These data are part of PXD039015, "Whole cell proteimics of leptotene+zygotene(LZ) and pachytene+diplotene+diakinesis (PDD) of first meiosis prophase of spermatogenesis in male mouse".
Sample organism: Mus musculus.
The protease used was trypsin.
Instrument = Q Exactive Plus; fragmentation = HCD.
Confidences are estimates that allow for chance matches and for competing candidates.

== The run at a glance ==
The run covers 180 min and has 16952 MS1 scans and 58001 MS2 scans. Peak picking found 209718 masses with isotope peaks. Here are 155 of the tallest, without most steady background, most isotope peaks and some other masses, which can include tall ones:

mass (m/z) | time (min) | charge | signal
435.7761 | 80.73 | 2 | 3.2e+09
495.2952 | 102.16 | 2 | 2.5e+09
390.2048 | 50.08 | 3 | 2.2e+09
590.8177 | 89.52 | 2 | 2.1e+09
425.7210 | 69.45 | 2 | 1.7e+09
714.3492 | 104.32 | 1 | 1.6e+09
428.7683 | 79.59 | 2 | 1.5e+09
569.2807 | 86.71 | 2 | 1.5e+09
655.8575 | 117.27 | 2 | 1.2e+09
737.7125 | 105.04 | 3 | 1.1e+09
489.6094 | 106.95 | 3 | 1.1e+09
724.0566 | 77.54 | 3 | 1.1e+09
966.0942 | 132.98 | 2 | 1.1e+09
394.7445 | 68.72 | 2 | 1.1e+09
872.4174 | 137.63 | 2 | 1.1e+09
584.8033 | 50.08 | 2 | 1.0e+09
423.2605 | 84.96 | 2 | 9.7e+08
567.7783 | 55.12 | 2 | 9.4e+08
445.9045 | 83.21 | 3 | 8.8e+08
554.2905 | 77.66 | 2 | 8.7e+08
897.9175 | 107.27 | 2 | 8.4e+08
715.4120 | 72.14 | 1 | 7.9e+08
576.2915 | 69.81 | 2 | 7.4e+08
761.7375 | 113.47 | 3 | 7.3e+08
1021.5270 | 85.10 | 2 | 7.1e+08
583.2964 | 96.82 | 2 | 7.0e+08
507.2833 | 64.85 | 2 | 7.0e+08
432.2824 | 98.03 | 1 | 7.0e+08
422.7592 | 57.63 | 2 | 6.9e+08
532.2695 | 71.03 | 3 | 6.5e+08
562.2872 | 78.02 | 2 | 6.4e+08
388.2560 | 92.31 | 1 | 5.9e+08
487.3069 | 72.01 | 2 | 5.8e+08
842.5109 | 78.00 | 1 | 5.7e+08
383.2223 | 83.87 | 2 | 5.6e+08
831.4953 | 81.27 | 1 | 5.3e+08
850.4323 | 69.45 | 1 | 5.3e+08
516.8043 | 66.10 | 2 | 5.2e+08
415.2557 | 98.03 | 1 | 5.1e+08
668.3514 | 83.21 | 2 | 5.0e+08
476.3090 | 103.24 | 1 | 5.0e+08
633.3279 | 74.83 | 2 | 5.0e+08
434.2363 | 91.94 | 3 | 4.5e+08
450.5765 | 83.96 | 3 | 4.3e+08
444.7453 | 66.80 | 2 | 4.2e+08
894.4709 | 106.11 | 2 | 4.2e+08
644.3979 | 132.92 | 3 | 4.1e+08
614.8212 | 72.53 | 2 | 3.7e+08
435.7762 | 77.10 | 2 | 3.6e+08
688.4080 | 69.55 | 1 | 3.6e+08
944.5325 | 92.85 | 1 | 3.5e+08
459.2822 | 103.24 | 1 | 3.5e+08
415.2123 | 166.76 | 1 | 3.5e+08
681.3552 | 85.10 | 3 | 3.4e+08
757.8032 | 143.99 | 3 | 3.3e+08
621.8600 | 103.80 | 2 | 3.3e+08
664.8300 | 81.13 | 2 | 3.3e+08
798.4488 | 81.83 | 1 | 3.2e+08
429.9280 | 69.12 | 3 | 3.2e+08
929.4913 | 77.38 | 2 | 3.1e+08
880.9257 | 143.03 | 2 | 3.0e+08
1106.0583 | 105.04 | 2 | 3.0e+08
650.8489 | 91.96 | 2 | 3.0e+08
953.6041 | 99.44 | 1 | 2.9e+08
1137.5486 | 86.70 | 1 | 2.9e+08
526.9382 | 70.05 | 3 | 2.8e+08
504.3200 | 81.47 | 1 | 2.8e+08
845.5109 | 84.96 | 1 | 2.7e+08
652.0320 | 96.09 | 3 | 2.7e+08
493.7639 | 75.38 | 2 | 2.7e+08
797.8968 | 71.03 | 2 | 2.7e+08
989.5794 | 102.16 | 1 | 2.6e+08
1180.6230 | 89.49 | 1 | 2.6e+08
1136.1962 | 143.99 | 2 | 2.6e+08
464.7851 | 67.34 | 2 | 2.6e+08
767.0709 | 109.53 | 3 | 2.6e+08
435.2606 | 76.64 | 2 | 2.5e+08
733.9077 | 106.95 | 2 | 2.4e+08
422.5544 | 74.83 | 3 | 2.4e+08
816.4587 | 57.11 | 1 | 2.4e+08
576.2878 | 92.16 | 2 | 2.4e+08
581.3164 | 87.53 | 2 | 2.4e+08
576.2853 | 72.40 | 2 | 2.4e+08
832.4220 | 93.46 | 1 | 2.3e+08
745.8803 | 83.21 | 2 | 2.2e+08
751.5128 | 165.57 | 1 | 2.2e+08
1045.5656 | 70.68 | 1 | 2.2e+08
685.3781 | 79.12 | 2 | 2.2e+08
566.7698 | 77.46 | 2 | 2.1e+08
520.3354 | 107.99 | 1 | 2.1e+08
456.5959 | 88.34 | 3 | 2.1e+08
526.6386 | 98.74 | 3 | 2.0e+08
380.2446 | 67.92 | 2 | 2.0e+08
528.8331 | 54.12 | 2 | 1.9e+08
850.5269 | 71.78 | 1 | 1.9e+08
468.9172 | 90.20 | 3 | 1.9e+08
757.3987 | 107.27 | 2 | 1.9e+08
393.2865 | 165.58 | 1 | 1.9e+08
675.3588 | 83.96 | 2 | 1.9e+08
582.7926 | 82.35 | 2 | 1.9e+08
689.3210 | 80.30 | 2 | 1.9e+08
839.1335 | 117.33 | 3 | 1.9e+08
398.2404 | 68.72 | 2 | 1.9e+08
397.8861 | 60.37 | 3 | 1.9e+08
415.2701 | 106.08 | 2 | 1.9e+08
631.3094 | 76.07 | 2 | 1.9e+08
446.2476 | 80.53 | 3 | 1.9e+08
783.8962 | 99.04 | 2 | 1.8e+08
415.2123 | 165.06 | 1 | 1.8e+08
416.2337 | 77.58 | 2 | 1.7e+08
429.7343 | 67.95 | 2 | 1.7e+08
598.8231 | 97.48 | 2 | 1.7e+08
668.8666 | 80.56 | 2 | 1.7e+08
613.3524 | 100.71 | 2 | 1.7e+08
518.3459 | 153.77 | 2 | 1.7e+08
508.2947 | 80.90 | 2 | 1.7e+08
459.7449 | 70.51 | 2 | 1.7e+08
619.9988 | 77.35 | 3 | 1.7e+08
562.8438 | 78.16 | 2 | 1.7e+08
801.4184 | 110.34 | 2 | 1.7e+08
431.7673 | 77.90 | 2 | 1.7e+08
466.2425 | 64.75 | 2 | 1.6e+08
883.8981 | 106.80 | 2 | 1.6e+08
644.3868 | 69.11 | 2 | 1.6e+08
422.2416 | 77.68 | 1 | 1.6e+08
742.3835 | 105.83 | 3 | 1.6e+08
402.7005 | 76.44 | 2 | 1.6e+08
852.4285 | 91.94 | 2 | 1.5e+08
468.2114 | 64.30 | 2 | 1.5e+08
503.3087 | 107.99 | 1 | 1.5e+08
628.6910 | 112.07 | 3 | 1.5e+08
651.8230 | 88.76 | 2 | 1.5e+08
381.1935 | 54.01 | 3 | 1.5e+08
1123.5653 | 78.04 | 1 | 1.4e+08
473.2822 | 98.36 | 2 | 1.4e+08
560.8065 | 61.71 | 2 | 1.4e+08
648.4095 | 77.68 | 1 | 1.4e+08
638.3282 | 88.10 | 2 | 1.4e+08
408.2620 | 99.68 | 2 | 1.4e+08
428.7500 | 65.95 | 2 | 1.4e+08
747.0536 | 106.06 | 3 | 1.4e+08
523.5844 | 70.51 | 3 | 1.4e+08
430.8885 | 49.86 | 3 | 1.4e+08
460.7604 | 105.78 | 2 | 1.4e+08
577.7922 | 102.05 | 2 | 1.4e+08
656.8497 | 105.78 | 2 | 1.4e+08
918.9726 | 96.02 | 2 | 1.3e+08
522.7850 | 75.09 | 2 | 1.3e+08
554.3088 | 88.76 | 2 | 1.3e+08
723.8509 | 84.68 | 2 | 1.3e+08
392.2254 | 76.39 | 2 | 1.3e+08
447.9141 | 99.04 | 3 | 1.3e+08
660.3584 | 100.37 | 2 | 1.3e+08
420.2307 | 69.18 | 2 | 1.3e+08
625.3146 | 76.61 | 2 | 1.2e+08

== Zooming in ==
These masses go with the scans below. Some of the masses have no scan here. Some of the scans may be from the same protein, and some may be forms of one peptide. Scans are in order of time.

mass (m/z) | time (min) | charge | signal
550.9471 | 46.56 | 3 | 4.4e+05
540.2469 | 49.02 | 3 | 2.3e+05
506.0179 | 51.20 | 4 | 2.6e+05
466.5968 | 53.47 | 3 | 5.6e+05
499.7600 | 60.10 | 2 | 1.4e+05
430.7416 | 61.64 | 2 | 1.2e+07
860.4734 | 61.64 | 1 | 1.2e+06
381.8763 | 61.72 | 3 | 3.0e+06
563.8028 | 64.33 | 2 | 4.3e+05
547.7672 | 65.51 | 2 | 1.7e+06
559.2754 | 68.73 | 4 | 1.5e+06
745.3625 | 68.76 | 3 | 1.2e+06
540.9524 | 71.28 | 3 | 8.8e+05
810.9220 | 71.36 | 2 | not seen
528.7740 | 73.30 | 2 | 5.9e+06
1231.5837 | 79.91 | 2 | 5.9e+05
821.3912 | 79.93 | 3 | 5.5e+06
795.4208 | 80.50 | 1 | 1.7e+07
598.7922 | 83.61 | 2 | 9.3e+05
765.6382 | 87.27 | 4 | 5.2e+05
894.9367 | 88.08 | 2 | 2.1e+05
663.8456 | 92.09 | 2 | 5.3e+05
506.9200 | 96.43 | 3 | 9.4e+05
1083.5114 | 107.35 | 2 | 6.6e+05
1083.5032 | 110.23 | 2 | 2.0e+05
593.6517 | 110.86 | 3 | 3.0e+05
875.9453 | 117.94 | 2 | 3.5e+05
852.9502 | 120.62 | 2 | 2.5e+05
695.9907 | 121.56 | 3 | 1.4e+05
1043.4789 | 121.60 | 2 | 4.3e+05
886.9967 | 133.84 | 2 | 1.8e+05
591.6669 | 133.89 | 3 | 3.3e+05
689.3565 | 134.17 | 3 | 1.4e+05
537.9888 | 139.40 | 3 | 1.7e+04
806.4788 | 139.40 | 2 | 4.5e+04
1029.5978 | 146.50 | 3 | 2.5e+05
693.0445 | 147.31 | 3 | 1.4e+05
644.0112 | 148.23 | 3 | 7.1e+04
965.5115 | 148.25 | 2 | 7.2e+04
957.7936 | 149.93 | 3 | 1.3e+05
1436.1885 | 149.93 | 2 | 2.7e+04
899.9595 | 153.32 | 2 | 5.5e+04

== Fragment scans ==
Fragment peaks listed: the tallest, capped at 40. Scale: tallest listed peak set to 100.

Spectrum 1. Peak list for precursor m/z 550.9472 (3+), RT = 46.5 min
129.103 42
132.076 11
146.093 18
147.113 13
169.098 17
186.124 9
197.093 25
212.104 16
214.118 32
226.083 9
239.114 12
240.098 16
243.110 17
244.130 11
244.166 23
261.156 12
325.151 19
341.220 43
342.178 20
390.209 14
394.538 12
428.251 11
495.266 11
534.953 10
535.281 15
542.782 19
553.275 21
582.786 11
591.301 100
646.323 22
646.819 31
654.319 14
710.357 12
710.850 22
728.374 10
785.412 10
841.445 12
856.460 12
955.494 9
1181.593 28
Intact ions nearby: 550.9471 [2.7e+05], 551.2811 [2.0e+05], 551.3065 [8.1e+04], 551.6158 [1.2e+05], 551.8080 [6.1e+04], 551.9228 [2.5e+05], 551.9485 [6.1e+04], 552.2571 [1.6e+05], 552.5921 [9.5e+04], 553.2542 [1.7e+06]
ID: VNQQPNANDKNSPPK (confident, 99%)
Peak labels: 129.103: y1-H2O, 147.113: y1, 186.124: a2, 197.093: b2-NH3, 212.104: internal PN, 214.118: b2, 243.110: internal NQ, 244.130: internal DK, 244.166: y2, 325.151: b3-NH3, 341.220: y3, 342.178: b3, 428.251: y4, 582.786: y11-NH3^2, 591.301: y11^2, 646.323: y12-H2O^2, 646.819: y12-NH3^2, 710.357: y13-H2O^2, 710.850: y13-NH3^2, 785.412: y7, 1181.593: y11

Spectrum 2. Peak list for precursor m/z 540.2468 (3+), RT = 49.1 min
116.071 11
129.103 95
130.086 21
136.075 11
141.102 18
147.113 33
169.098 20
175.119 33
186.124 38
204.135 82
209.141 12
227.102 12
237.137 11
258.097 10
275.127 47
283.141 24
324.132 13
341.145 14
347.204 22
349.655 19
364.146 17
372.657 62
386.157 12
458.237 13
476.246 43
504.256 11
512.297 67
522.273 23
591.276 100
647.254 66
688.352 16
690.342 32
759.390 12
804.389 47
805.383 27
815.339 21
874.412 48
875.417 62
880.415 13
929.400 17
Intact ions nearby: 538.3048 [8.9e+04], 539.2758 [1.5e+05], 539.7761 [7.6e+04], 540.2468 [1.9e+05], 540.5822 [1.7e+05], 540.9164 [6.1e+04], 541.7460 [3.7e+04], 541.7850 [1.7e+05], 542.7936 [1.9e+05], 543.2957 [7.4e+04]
ID: HHENEPANVDEATR (confident, 99%)
Peak labels: 141.102: internal PA-CO, 169.098: internal PA, 175.119: y1, 227.102: internal EP, 275.127: b2, 283.141: internal PAN, 324.132: b5^2, 341.145: internal NEP, 347.204: y3, 364.146: b6-NH3^2, 372.657: b6^2, 386.157: b3-H2O, 458.237: y4-H2O, 476.246: y4, 591.276: y5, 647.254: b5, 690.342: y6, 804.389: y7, 815.339: b7, 875.417: y8, 929.400: b8

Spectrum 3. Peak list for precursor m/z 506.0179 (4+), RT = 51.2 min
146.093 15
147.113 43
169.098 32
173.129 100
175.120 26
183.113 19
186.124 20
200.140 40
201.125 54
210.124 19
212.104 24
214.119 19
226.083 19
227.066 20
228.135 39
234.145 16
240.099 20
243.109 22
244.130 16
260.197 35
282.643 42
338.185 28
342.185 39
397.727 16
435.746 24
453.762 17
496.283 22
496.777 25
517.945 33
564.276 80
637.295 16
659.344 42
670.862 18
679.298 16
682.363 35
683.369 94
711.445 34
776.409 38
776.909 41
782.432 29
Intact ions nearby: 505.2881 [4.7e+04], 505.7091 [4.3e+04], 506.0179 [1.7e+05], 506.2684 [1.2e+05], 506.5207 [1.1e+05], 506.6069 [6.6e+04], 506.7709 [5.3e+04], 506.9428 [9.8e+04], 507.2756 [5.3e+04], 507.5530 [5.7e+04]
Compared with scan 1, this peptide measures about 370.22 Da heavier. Recurring here: scan 1's b2 and y1. Moved by the same mass, divided by the ion's charge: scan 1's y3 to 711.445 (y6 here), y11^2 to 776.409 (y14^2 here).
ID: VNQQPNANDKNSPPKEIK (fairly confident, 90%)
Peak labels: 147.113: y1, 186.124: a2, 214.119: b2, 260.197: y2, 517.945: y14^3, 670.862: y12^2, 711.445: y6, 776.409: y14^2, 776.909: y14^2+i

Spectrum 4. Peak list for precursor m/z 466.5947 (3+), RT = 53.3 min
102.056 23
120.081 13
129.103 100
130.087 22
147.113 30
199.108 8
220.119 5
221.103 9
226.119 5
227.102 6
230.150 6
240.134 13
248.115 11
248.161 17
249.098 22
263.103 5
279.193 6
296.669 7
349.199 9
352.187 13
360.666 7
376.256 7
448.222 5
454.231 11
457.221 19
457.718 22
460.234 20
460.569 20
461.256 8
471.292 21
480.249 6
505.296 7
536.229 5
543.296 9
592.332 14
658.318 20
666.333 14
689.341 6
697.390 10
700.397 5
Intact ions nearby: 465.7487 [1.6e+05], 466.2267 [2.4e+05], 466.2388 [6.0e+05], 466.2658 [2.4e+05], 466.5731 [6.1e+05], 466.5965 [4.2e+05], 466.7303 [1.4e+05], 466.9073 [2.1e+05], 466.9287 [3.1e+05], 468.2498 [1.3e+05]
ID: KEEKPEVQSPVK (tentative, 60%)
Peak labels: 102.056: immonium E, 129.103: y1-H2O, 130.087: y1-NH3, 147.113: y1, 230.150: a2, 240.134: b2-H2O

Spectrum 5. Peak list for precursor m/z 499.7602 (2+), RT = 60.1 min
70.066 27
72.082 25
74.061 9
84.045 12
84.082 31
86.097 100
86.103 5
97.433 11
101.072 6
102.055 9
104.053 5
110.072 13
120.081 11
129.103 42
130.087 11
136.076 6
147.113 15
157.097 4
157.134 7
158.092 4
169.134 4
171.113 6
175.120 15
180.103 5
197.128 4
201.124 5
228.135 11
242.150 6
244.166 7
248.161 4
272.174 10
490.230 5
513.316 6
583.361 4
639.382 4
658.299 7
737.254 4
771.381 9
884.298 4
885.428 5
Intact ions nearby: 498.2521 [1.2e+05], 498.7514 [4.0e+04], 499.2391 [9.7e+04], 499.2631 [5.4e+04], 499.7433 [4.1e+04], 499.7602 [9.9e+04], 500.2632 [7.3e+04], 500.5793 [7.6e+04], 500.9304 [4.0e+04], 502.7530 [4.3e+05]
ID: INIMNHEK (confident, 98%)
Peak labels: 84.045: immonium E-H2O, 84.082: immonium K-NH3, 86.097: immonium L/I, 102.055: immonium E, 104.053: immonium M, 110.072: immonium H, 129.103: y1-H2O, 130.087: y1-NH3, 147.113: y1, 228.135: b2, 658.299: y5, 771.381: y6, 885.428: y7

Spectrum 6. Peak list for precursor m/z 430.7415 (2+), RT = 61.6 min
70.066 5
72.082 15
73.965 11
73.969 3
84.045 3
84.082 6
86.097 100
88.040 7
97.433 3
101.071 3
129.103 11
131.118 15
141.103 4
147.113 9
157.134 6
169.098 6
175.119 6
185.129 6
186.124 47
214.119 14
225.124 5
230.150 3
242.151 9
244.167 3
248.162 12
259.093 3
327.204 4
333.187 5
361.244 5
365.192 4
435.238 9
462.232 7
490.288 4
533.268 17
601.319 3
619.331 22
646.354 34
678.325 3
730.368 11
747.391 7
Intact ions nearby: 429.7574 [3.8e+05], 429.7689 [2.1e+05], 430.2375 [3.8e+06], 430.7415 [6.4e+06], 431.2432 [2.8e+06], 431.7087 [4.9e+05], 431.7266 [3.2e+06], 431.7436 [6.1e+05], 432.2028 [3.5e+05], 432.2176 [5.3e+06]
ID: LQEEITK (confident, 98%)
Peak labels: 84.045: immonium E-H2O, 84.082: immonium K-NH3, 86.097: immonium L/I, 101.071: immonium Q, 129.103: y1-H2O, 147.113: y1, 225.124: b2-NH3, 230.150: y2-H2O, 242.151: b2, 248.162: y2, 259.093: internal EE, 361.244: y3, 365.192: y6-H2O^2, 490.288: y4, 601.319: y5-H2O, 619.331: y5, 730.368: y6-NH3, 747.391: y6

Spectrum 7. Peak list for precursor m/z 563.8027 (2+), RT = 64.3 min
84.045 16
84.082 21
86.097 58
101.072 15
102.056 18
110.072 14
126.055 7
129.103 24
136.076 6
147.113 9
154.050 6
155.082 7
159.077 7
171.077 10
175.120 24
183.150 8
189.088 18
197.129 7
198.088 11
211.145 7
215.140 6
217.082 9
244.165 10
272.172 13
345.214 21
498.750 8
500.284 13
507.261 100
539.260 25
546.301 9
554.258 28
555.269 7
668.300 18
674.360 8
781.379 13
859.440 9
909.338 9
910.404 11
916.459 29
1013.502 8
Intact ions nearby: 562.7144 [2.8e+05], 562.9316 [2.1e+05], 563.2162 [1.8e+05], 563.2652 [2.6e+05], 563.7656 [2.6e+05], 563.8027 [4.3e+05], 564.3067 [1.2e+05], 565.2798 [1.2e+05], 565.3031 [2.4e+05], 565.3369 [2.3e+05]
ID: LPGGQQNGSLR (confident, 99%)
Peak labels: 84.045: immonium Q-NH3, 86.097: immonium L/I, 101.072: immonium Q, 155.082: internal PG, 175.120: y1, 183.150: a2, 211.145: b2, 498.750: y10-NH3^2, 507.261: y10^2, 546.301: y5, 674.360: y6, 859.440: y8, 916.459: y9

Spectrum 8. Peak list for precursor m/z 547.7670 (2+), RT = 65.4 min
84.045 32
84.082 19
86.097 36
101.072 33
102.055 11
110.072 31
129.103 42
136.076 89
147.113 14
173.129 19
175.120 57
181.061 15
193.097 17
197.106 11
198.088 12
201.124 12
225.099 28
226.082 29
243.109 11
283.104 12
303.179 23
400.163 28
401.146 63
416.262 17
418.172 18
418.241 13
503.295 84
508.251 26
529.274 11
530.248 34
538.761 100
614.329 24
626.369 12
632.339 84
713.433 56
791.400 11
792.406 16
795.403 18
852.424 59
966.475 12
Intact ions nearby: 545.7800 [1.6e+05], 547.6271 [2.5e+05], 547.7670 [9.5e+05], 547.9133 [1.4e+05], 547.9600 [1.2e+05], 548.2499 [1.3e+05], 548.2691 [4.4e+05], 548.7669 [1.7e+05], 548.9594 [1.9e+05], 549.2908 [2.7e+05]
ID: QNGYESLQR (confident, 99%)
Peak labels: 84.045: immonium E-H2O, 86.097: immonium L/I, 101.072: a1, 102.055: immonium E, 136.076: immonium Y, 173.129: internal SL-CO, 175.120: y1, 201.124: internal SL, 225.099: b2-H2O, 226.082: b2-NH3, 243.109: b2, 283.104: b3-NH3, 303.179: y2, 416.262: y3, 503.295: y4, 538.761: precursor-H2O^2, 614.329: y5-H2O, 632.339: y5, 795.403: y6, 852.424: y7, 966.475: y8

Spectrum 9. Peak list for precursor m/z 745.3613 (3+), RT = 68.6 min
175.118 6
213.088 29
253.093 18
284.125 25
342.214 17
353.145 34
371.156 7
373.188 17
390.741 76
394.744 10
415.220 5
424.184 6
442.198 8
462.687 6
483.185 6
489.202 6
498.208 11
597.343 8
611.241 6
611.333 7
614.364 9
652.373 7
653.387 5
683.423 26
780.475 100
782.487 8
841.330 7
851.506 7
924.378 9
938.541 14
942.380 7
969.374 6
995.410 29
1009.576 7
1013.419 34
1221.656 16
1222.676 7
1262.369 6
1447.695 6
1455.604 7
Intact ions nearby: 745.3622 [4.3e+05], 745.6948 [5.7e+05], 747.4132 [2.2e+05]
ID: DHTEQTETAPDASAPPSVRPK (confident, 99%)
Peak labels: 213.088: internal PD, 253.093: b2, 284.125: internal APD, 342.214: y6^2, 371.156: internal PDAS, 390.741: y7^2, 462.687: b8-H2O^2, 483.185: b4, 498.208: b9-H2O^2, 611.241: b5, 611.333: y12^2, 683.423: y6, 780.475: y7, 841.330: b7, 851.506: y8, 924.378: b8-H2O, 938.541: y9, 942.380: b8, 995.410: b9-H2O, 1009.576: y10, 1013.419: b9, 1221.656: y12

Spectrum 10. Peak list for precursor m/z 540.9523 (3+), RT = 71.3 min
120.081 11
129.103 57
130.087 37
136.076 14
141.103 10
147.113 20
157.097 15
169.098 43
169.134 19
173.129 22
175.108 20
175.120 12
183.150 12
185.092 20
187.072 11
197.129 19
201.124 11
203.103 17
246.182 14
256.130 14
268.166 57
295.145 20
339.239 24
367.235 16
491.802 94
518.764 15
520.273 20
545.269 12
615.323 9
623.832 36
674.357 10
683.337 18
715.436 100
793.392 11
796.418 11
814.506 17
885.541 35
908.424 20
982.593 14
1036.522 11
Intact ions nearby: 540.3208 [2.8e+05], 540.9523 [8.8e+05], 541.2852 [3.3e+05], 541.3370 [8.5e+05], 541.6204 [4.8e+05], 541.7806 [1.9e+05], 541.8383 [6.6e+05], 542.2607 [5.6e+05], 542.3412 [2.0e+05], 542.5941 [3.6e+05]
ID: TTATPLKDNTQQFR (confident, 99%)
Peak labels: 120.081: immonium F, 175.108: a2, 175.120: y1, 185.092: b2-H2O, 203.103: b2, 256.130: b3-H2O, 339.239: internal PLK, 518.764: y8^2, 615.323: y10-NH3^2, 623.832: y10^2, 674.357: y11^2, 793.392: y6, 908.424: y7, 1036.522: y8
Likely also present: VPAVPETLKK (2+, m/z 541.34): 147.113: y1, 197.129: b2, 268.166: b3, 367.235: b4, 715.436: y6, 814.506: y7, 885.541: y8, 982.593: y9

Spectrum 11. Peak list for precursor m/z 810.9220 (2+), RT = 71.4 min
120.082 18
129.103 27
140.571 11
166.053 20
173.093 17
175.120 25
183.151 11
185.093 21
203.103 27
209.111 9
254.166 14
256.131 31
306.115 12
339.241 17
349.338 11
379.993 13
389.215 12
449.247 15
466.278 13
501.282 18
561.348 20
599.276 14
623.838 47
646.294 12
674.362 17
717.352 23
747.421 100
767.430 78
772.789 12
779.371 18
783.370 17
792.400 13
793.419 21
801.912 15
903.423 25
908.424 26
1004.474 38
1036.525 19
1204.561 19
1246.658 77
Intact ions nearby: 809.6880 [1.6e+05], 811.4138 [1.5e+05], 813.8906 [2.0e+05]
The same neutral mass as scan 10, in a different charge state and at about the same time. The peaks in common include scan 10's b2, y1, y7, y8, y10^2 and y11^2.
ID: TTATPLKDNTQQFR (fairly confident, 90%)
Peak labels: 120.082: immonium F, 175.120: y1, 185.093: b2-H2O, 203.103: b2, 256.131: b3-H2O, 339.241: internal PLK, 623.838: y10^2, 674.362: y11^2, 801.912: precursor-H2O^2, 908.424: y7, 1036.525: y8, 1246.658: y10

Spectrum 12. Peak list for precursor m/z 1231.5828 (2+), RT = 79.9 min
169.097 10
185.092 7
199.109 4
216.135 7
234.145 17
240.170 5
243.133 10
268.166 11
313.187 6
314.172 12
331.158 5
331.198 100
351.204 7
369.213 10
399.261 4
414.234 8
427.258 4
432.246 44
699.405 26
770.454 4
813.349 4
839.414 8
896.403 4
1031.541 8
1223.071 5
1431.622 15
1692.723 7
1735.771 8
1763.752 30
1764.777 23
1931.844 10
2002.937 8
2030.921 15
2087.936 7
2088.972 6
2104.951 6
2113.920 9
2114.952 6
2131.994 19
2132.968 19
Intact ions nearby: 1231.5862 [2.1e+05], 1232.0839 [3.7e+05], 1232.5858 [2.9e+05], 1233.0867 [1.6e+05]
ID: LEAIEDDSGRETDSSSAPAVTPSK (fairly confident, 90%)
Peak labels: 169.097: internal AP, 185.092: internal PS, 199.109: internal TP, 216.135: y2-H2O, 234.145: y2, 243.133: b2, 268.166: internal PAV, 313.187: y3-H2O, 314.172: b3, 331.198: y3, 369.213: internal PAVT, 399.261: a4, 414.234: y4-H2O, 427.258: b4, 432.246: y4, 699.405: y7, 770.454: y8, 1031.541: y11, 1223.071: precursor-NH3^2, 1431.622: b13, 1692.723: b16, 1735.771: a17, 1763.752: b17, 1931.844: b19, 2030.921: b20, 2114.952: b21-NH3, 2131.994: b21

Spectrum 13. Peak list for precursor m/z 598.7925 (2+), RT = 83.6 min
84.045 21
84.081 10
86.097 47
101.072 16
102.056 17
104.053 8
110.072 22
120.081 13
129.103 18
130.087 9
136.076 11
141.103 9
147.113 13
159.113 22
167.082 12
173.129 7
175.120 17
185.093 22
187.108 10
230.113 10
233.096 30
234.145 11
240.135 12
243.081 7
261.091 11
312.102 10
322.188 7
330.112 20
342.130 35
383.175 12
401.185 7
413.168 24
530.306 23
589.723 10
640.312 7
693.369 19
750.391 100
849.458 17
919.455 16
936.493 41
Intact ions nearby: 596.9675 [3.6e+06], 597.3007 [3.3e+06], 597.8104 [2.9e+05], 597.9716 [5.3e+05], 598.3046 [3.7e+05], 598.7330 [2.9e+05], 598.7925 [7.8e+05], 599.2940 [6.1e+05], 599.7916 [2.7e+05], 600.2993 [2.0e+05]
ID: EMSVGYANGIR (confident, 99%)
Peak labels: 84.045: immonium E-H2O, 86.097: immonium L/I, 102.056: a1, 104.053: immonium M, 136.076: immonium Y, 159.113: internal SV-CO, 175.120: y1, 187.108: internal SV, 233.096: a2, 243.081: b2-H2O, 261.091: b2, 330.112: b3-H2O, 530.306: y5, 693.369: y6, 750.391: y7, 849.458: y8, 936.493: y9

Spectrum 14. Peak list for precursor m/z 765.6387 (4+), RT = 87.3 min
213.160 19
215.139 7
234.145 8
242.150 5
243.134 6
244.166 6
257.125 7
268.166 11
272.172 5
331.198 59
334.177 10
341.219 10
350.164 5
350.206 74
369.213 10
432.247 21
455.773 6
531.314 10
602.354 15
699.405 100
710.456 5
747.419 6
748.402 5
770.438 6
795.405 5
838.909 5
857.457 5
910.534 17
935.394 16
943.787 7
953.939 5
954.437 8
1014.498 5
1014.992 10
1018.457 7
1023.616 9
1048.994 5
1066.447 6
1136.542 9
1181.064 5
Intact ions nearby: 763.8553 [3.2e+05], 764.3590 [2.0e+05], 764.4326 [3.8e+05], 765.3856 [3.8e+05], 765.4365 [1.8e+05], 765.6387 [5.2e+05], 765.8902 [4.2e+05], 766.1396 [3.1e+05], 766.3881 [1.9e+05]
ID: VLQQKLEAIEDDSGRETDSSSAPAVTPSK selected as M+1 (confident, 99%)
Peak labels: 213.160: b2, 215.139: internal LE-CO, 234.145: y2, 242.150: internal LQ, 243.134: internal LE, 257.125: internal QQ, 268.166: internal PAV, 331.198: y3, 341.219: b3, 350.206: y7^2, 369.213: internal PAVT, 432.247: y4, 455.773: b8^2, 531.314: y5, 602.354: y6, 699.405: y7, 710.456: b6, 770.438: y8, 838.909: y17^2, 910.534: b8, 953.939: y19^2, 954.437: y19^2+i, 1014.498: b18^2, 1014.992: b18^2+i, 1018.457: y20^2, 1023.616: b9, 1136.542: b21-NH3^2

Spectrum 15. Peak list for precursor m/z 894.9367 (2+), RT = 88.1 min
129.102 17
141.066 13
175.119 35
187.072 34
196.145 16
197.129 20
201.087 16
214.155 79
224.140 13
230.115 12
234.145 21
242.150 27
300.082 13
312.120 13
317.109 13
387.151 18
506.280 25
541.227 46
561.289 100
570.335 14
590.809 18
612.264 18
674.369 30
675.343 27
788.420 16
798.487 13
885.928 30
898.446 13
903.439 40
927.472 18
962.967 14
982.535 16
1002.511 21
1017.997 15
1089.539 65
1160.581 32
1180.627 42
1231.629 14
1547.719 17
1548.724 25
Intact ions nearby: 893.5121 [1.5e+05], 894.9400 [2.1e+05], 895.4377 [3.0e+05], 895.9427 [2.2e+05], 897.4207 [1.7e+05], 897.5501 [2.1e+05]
ID: QLSNDAASVDLNPTESK (confident, 99%)
Peak labels: 129.102: y1-H2O, 187.072: internal DA, 214.155: a2, 224.140: b2-H2O, 230.115: internal AAS, 234.145: y2, 242.150: b2, 317.109: internal SND, 541.227: b5-NH3, 561.289: y5, 612.264: b6-NH3, 788.420: y7, 885.928: precursor-H2O^2, 903.439: y8, 1002.511: y9, 1089.539: y10, 1160.581: y11, 1231.629: y12, 1547.719: y15, 1548.724: y15+i

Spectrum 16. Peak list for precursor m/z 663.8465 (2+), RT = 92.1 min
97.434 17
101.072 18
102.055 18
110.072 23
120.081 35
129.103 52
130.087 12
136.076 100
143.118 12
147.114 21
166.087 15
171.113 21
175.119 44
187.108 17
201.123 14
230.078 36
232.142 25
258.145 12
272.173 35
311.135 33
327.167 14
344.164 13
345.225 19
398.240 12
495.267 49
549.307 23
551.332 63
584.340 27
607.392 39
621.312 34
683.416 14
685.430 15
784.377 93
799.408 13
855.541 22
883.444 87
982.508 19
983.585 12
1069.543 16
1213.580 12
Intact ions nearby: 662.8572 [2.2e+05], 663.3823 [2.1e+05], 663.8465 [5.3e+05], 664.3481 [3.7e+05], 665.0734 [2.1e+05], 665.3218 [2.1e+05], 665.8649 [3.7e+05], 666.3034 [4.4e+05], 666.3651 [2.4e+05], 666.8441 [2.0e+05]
ID: LGSSVVYANFNR (confident, 99%)
Peak labels: 120.081: immonium F, 136.076: immonium Y, 143.118: a2, 171.113: b2, 175.119: y1, 187.108: internal SV, 258.145: b3, 327.167: b4-H2O, 621.312: y5, 784.377: y6, 883.444: y7, 982.508: y8, 1069.543: y9

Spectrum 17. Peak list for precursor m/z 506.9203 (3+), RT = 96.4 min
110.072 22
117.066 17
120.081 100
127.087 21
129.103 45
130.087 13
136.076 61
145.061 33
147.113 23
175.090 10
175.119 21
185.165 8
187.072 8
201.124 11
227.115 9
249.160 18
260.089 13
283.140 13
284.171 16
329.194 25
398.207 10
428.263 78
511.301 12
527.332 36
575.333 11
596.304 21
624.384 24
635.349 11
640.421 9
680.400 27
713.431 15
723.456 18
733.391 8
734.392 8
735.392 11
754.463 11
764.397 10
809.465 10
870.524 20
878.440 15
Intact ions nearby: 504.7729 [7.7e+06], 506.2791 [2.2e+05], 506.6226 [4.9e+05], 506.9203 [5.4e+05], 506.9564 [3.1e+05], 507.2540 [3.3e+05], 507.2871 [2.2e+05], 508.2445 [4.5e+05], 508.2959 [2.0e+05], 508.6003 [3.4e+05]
ID: SGDSGGGMFVINLHK (confident, 99%)
Peak labels: 110.072: immonium H, 117.066: a2, 120.081: immonium F, 129.103: y1-H2O, 130.087: y1-NH3, 145.061: b2, 147.113: y1, 260.089: b3, 284.171: y2, 511.301: y4, 624.384: y5, 723.456: y6, 870.524: y7
Likely also present: TPQAPTPANLVVGPR (3+, m/z 506.62): 175.119: y1, 329.194: y3, 398.207: b4, 428.263: y4, 527.332: y5, 596.304: b6, 754.463: y7, 764.397: b8, 878.440: b9

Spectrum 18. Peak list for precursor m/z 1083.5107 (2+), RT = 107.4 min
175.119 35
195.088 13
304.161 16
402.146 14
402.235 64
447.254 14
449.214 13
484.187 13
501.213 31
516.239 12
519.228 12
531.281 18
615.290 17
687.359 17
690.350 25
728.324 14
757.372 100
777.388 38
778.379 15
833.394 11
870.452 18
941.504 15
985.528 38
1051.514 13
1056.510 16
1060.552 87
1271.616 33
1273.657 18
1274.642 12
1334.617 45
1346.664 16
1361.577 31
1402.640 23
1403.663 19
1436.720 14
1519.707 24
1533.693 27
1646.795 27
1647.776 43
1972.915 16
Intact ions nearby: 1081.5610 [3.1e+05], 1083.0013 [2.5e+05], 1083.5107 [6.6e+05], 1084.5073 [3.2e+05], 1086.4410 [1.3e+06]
ID: NGM[+15.9949]TVLMMGSADALPEEPSAK selected as M+1 (confident, 99%)
Peak labels: 402.146: b4-H2O, 402.235: y4, 501.213: b5-H2O, 519.228: b5, 531.281: y5, 615.290: b6-NH3, 757.372: y7, 870.452: y8, 941.504: y9, 1056.510: y10, 1271.616: y13, 1402.640: y14, 1533.693: y15, 1646.795: y16

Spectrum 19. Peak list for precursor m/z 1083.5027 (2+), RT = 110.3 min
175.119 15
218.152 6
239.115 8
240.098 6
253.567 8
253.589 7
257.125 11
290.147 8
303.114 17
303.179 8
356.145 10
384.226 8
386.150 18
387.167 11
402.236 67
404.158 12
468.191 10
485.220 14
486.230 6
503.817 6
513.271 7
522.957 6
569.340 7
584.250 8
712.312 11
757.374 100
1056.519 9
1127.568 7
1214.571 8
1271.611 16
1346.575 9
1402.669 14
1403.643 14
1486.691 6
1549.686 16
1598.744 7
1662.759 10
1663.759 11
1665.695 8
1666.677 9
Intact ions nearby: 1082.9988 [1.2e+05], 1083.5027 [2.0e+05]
ID: NGMTVLM[+15.9949]MGSADALPEEPSAK selected as M+1 (fairly confident, 95%); NGMTVLMM[+15.9949]GSADALPEEPSAK selected as M+1 (doubtful, 5%)
Peak labels for the first candidate: 218.152: y2, 303.114: b3, 356.145: internal PEE, 384.226: y4-H2O, 386.150: b4-H2O, 402.236: y4, 404.158: b4, 485.220: b5-H2O, 513.271: y5-H2O, 757.374: y7, 1056.519: y10, 1127.568: y11, 1214.571: y12, 1271.611: y13, 1402.669: y14, 1549.686: y15, 1662.759: y16, 1663.759: y16+i

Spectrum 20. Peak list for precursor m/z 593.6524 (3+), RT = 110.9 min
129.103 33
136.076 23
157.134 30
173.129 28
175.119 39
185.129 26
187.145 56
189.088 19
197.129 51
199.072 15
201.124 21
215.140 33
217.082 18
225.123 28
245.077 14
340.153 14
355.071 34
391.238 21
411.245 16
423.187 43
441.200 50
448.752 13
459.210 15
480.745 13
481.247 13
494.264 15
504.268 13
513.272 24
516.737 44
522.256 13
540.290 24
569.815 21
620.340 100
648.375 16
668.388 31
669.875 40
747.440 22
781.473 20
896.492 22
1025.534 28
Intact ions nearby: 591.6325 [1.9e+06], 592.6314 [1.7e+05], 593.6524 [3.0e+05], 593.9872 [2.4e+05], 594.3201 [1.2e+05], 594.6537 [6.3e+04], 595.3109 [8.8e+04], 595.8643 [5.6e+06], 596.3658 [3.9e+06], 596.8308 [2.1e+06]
ID: ELD[-18.0106]TVTLEDIKEHVR (tentative, 45%); ELDT[-18.0106]VTLEDIKEHVR (doubtful, 25%); E[-18.0106]LDTVTLEDIKEHVR (doubtful, 15%)
Peak labels for the first candidate: 173.129: internal TV-CO, 175.119: y1, 199.072: internal D[-18.0106]T, 201.124: internal TV, 215.140: a2, 217.082: internal ED-CO, 225.123: b2-H2O, 245.077: internal ED, 340.153: b3, 391.238: y6^2, 411.245: y3, 423.187: b4-H2O, 441.200: b4, 448.752: y7^2, 459.210: internal TLED, 504.268: y8-H2O^2, 513.272: y8^2, 522.256: b5-H2O, 540.290: y4, 569.815: y9^2, 620.340: y10^2, 668.388: y5, 669.875: y11^2, 781.473: y6, 896.492: y7, 1025.534: y8

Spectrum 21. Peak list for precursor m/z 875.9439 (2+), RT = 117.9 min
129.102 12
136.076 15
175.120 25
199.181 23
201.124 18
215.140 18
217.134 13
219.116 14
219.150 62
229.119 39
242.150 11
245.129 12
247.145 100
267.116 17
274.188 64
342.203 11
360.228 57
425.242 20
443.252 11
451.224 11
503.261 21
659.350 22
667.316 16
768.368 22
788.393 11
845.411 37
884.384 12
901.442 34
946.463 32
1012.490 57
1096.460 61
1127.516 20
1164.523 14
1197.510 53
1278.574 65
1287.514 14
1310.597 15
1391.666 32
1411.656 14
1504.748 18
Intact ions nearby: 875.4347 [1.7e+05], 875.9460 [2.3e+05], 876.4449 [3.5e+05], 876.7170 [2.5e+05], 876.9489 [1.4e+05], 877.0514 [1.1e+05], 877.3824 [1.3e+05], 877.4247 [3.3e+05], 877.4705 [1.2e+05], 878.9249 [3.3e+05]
ID: FVLINW[+31.9898]TGEGVNDVR (fairly confident, 90%)
Peak labels: 175.120: y1, 219.150: a2, 247.145: b2, 274.188: y2, 360.228: b3, 503.261: y4, 659.350: y6, 788.393: y7, 845.411: y8, 946.463: y9, 1164.523: y10, 1278.574: y11, 1391.666: y12, 1504.748: y13

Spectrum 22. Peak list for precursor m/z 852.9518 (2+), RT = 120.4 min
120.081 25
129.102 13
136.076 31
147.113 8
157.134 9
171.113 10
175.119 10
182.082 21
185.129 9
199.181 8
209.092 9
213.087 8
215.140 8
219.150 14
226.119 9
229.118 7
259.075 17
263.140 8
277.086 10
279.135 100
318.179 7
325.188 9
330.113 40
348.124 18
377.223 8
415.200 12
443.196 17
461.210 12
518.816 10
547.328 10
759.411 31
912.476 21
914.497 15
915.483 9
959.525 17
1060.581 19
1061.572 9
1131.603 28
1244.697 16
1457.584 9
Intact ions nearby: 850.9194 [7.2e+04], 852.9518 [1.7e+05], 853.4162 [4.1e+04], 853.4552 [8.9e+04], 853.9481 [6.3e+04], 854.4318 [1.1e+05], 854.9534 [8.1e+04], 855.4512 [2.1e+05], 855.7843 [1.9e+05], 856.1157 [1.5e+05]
ID: EM[+15.9949]ALLATSLPDGIMVK (confident, 99%)
Peak labels: 129.102: y1-H2O, 147.113: y1, 213.087: b2-CH4SO, 259.075: b2-H2O, 277.086: b2, 330.113: b3-H2O, 348.124: b3, 377.223: y3, 443.196: b4-H2O, 461.210: b4, 547.328: y5, 759.411: y7, 959.525: y9, 1060.581: y10, 1131.603: y11, 1244.697: y12

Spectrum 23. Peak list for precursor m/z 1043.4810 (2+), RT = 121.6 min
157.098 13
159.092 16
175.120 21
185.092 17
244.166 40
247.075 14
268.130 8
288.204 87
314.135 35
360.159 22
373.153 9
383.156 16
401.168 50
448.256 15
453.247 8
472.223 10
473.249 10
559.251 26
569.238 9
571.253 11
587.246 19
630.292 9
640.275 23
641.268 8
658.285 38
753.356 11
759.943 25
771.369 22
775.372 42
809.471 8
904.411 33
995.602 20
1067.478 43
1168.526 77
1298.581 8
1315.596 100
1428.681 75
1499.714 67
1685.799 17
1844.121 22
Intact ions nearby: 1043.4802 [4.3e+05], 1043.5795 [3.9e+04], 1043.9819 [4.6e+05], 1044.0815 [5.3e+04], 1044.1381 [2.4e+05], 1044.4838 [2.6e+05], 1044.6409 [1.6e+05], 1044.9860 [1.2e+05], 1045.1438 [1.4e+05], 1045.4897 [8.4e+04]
ID: SPTDWALFTYEGNSNDIR (confident, 99%)
Peak labels: 157.098: a2, 159.092: immonium W, 175.120: y1, 185.092: b2, 268.130: b3-H2O, 288.204: y2, 314.135: internal PTD, 373.153: internal DWA, 383.156: b4-H2O, 401.168: b4, 559.251: a5, 569.238: b5-H2O, 571.253: internal PTDWA, 587.246: b5, 630.292: a6, 640.275: b6-H2O, 658.285: b6, 753.356: b7-H2O, 771.369: b7, 775.372: y7, 904.411: y8, 1067.478: y9, 1168.526: y10, 1315.596: y11, 1428.681: y12, 1499.714: y13, 1685.799: y14

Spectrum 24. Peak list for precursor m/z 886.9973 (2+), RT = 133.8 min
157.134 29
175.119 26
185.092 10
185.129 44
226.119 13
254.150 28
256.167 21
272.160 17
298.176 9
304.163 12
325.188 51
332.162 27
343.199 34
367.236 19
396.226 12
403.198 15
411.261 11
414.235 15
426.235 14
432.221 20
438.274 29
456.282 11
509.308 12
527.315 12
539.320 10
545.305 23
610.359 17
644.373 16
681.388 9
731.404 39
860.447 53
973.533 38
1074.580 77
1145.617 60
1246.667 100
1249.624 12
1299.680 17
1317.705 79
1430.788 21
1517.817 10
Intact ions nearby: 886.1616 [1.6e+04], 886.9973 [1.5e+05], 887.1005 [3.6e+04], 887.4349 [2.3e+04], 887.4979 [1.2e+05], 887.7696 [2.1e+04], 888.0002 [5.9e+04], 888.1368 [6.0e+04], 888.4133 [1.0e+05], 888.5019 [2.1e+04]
ID: ALASLATATLESVIQER (confident, 99%)
Peak labels: 157.134: a2, 175.119: y1, 185.129: b2, 254.150: internal LAS-H2O, 256.167: b3, 272.160: internal LAS, 304.163: y2, 325.188: b4-H2O, 343.199: b4, 432.221: y3, 438.274: b5-H2O, 456.282: b5, 509.308: b6-H2O, 527.315: b6, 545.305: y4, 610.359: b7-H2O, 644.373: y5, 681.388: b8-H2O, 731.404: y6, 860.447: y7, 973.533: y8, 1074.580: y9, 1145.617: y10, 1246.667: y11, 1317.705: y12, 1430.788: y13, 1517.817: y14

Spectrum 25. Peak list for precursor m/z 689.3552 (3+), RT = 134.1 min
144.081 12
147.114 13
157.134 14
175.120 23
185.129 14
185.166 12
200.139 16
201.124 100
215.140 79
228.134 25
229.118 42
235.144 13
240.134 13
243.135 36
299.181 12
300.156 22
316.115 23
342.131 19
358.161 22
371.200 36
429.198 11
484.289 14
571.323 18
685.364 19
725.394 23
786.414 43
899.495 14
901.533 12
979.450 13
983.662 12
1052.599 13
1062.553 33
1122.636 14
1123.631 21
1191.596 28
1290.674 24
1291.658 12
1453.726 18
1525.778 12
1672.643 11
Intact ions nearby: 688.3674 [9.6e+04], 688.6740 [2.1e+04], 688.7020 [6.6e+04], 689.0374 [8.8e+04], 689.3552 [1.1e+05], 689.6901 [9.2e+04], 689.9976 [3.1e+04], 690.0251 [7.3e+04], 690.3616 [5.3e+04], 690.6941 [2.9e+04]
ID: IEDALAYVEYITNSIHSK (confident, 99%)
Peak labels: 147.114: y1, 157.134: internal AL-CO, 185.129: internal AL, 201.124: internal SI, 215.140: a2, 229.118: internal VE, 243.135: b2, 300.156: internal DAL, 316.115: internal EDA, 358.161: b3, 371.200: y3, 429.198: b4, 484.289: y4, 571.323: y5, 685.364: y6, 786.414: y7, 899.495: y8, 1062.553: y9, 1191.596: y10, 1290.674: y11, 1453.726: y12

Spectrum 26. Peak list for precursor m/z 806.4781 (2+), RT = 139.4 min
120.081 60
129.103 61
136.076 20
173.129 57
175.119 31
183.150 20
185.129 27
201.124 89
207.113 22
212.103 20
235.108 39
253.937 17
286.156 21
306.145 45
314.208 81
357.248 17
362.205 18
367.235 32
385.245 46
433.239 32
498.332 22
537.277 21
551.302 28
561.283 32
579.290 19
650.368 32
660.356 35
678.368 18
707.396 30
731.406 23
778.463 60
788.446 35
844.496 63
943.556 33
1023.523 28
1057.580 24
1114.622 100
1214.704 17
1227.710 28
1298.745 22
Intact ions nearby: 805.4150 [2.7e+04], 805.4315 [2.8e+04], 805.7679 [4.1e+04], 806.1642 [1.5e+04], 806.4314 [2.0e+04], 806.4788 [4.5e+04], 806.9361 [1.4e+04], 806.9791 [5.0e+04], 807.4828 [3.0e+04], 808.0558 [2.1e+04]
ID: SLLALGNVINALANTK (confident, 99%)
Peak labels: 129.103: y1-H2O, 173.129: a2, 185.129: internal LA, 201.124: b2, 314.208: b3, 357.248: a4, 362.205: y3, 367.235: b4-H2O, 385.245: b4, 433.239: y4, 498.332: b5, 731.406: y7, 844.496: y8, 943.556: y9, 1114.622: y11, 1227.710: y12, 1298.745: y13

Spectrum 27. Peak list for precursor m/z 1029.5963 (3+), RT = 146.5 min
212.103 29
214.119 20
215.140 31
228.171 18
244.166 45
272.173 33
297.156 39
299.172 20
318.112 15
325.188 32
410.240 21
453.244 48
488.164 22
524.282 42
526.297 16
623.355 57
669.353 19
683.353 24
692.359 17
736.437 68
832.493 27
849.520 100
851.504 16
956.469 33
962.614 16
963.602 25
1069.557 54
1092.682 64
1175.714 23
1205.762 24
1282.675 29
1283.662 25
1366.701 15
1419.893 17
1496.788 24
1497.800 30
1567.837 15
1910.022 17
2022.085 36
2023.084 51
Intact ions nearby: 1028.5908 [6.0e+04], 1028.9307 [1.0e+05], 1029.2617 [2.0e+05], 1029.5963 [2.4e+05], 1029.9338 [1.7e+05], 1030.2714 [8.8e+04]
ID: not identified

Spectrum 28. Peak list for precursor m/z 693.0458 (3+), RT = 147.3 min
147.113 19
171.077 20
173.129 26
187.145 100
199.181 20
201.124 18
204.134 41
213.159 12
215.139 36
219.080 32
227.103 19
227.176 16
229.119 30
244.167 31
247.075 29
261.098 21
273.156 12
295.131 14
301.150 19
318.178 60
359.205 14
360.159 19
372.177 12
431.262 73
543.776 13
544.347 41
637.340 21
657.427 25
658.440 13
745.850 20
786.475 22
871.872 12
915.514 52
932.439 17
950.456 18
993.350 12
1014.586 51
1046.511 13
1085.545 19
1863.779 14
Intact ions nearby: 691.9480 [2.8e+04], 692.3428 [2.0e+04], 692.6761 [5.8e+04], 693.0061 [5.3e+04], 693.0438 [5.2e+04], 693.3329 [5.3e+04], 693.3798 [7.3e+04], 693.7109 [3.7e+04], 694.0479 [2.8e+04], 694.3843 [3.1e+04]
ID: TLYGDTGELIVEELLLNGK (confident, 99%)
Peak labels: 147.113: y1, 187.145: a2, 199.181: internal LI-CO, 201.124: internal VE-CO, 204.134: y2, 213.159: internal IV, 215.139: b2, 227.176: internal LI, 229.119: internal VE, 301.150: y3-NH3, 318.178: y3, 372.177: internal EEL, 431.262: y4, 544.347: y5, 657.427: y6, 786.475: y7, 915.514: y8, 932.439: b9-H2O, 950.456: b9, 1014.586: y9

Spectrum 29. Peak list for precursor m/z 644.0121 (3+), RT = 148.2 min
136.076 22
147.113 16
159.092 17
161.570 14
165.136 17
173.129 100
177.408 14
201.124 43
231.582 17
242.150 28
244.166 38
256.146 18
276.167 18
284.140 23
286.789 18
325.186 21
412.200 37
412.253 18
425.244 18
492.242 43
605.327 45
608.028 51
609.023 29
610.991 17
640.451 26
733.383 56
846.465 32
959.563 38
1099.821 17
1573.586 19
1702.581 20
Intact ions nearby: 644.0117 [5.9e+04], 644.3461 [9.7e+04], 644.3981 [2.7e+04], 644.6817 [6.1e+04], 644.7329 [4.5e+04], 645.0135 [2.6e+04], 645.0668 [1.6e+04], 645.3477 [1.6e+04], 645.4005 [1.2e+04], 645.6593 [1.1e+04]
ID: SIMDLPWQIIQISETR (fairly confident, 90%)
Peak labels: 159.092: immonium W, 173.129: a2, 201.124: b2, 242.150: internal QI, 256.146: internal PW-CO, 276.167: y2, 284.140: internal PW, 412.200: internal PWQ, 492.242: y4, 605.327: y5, 733.383: y6, 846.465: y7, 959.563: y8

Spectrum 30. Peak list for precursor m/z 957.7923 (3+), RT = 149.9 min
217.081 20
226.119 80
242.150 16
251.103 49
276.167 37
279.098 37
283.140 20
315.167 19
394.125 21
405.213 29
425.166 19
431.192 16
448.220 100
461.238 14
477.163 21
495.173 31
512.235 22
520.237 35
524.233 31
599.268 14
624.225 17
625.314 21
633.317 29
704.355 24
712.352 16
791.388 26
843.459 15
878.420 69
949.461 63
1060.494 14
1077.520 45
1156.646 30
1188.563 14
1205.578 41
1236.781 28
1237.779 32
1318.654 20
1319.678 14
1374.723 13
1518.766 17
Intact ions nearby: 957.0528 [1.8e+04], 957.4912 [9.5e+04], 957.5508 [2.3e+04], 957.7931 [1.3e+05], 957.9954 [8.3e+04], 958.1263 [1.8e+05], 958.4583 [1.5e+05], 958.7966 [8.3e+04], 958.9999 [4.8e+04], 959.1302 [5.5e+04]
ID: DYDTFSPVAEDISLLQQASSALDETR (confident, 99%)
Peak labels: 217.081: internal DT, 242.150: internal LQ, 251.103: a2, 276.167: y2, 279.098: b2, 394.125: b3, 405.213: y3, 477.163: b4-H2O, 495.173: b4, 512.235: internal PVAED, 520.237: y4, 624.225: b5-H2O, 633.317: y5, 704.355: y6, 791.388: y7, 878.420: y8, 949.461: y9, 1060.494: y10-NH3, 1077.520: y10, 1188.563: y11-NH3, 1205.578: y11, 1318.654: y12, 1518.766: y14

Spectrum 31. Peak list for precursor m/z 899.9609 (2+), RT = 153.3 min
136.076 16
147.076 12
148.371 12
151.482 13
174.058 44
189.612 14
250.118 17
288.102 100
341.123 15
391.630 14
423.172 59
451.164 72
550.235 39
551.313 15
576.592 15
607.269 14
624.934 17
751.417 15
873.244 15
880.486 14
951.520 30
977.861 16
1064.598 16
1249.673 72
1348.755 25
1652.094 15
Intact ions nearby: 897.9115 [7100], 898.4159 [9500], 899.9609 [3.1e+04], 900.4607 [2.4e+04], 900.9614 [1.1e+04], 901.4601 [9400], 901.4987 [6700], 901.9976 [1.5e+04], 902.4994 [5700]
ID: [+42.0106]-MNYVGQLAETVFGTVK (confident, 99%)
Peak labels: 136.076: immonium Y, 174.058: b1, 288.102: b2, 423.172: a3, 451.164: b3, 550.235: b4, 551.313: y5, 880.486: y8, 951.520: y9, 1064.598: y10, 1249.673: y12, 1348.755: y13

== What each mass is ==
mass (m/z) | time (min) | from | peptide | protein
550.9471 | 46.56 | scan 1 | VNQQPNANDKNSPPK | Usp14
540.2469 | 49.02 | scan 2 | HHENEPANVDEATR | Rbis
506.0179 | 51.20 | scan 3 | VNQQPNANDKNSPPKEIK | Usp14
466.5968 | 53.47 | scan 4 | KEEKPEVQSPVK (uncertain) | Ube2o, if the peptide is right
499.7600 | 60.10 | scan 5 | INIMNHEK | Rbis
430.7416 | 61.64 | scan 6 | LQEEITK | Usp14 (or a close relative)
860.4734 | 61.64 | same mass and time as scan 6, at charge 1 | LQEEITK | Usp14 (or a close relative)
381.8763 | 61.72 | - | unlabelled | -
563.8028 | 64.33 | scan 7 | LPGGQQNGSLR | Npat
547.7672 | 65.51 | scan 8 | QNGYESLQR | Crlf3
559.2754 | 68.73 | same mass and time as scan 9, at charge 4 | DHTEQTETAPDASAPPSVRPK | Ube2o
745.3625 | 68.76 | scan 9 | DHTEQTETAPDASAPPSVRPK | Ube2o
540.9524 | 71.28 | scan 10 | TTATPLKDNTQQFR | Npat
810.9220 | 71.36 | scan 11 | TTATPLKDNTQQFR | Npat
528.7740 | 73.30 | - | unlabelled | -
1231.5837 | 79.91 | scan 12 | LEAIEDDSGRETDSSSAPAVTPSK | Usp14
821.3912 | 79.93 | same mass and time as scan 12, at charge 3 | LEAIEDDSGRETDSSSAPAVTPSK | Usp14
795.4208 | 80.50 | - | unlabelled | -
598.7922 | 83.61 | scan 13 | EMSVGYANGIR | Pdpr
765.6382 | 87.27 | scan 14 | VLQQKLEAIEDDSGRETDSSSAPAVTPSK selected as M+1 | Usp14
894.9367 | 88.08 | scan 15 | QLSNDAASVDLNPTESK | Npat
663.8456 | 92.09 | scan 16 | LGSSVVYANFNR | Pole
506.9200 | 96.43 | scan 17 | SGDSGGGMFVINLHK | Polr3c
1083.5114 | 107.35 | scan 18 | NGM[+15.9949]TVLMMGSADALPEEPSAK selected as M+1 | Usp14
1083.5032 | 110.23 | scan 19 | NGMTVLM[+15.9949]MGSADALPEEPSAK selected as M+1 (site uncertain) | Usp14
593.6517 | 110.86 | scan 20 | ELD[-18.0106]TVTLEDIKEHVR (site uncertain) | Psmd3
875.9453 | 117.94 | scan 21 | FVLINW[+31.9898]TGEGVNDVR | Dbnl
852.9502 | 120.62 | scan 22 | EM[+15.9949]ALLATSLPDGIMVK | Ube2o
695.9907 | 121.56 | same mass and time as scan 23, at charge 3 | SPTDWALFTYEGNSNDIR | Dbnl
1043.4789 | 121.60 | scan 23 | SPTDWALFTYEGNSNDIR | Dbnl
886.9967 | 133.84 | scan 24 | ALASLATATLESVIQER | Polr3c
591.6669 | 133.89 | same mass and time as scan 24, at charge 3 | ALASLATATLESVIQER | Polr3c
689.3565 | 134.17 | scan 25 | IEDALAYVEYITNSIHSK | Pole
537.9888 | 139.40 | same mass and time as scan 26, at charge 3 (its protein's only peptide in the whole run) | SLLALGNVINALANTK | Kif18a (rests on one peptide)
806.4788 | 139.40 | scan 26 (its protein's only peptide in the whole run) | SLLALGNVINALANTK | Kif18a (rests on one peptide)
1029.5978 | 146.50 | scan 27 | unlabelled | -
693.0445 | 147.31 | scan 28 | TLYGDTGELIVEELLLNGK | Polr3c
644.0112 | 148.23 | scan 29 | SIMDLPWQIIQISETR | Pole
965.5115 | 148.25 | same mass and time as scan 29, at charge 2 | SIMDLPWQIIQISETR | Pole
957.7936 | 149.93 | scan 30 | DYDTFSPVAEDISLLQQASSALDETR | Ascc2
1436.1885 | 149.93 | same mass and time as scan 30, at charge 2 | DYDTFSPVAEDISLLQQASSALDETR | Ascc2
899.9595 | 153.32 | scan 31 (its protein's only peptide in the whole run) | [+42.0106]-MNYVGQLAETVFGTVK | Lpin3 (rests on one peptide)

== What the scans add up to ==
- Scans 1, 3, 6, 12, 14, 18 and 19: 6 peptides of Ubiquitin carboxyl-terminal hydrolase 14 (Usp14, Q9JMA1). These scans cover residues 65-85, 210-238, 294-300 and 382-399 of its 493 residues. 1 of the peptides could also come from a close relative.
- Scans 2 and 5: 2 peptides of Ribosomal biogenesis factor (Rbis, Q0VG62). These scans cover residues 39-46 and 79-92 of its 97 residues.
- Scans 7, 10, 11 and 15: 3 peptides of Protein NPAT (Npat, Q8BMA5). These scans cover residues 633-649, 1181-1191 and 1340-1353 of its 1420 residues.
- Scans 9 and 22: 2 peptides of (E3-independent) E2 ubiquitin-conjugating enzyme UBE2O (Ube2o, Q6ZPJ3). These scans cover residues 958-973 and 1211-1231 of its 1288 residues. Scan 4 may belong here too.
- Scans 16, 25 and 29: 3 peptides of DNA polymerase epsilon catalytic subunit A (Pole, Q9WVF7). These scans cover residues 1324-1339, 1858-1869 and 1879-1896 of its 2283 residues.
- Scans 17, 24 and 28: 3 peptides of DNA-directed RNA polymerase III subunit RPC3 (Polr3c, Q9D483). These scans cover residues 97-115 and 325-356 of its 533 residues.
- Scans 21 and 23: 2 peptides of Drebrin-like protein (Dbnl, Q62418). These scans cover residues 24-41 and 79-93 of its 436 residues.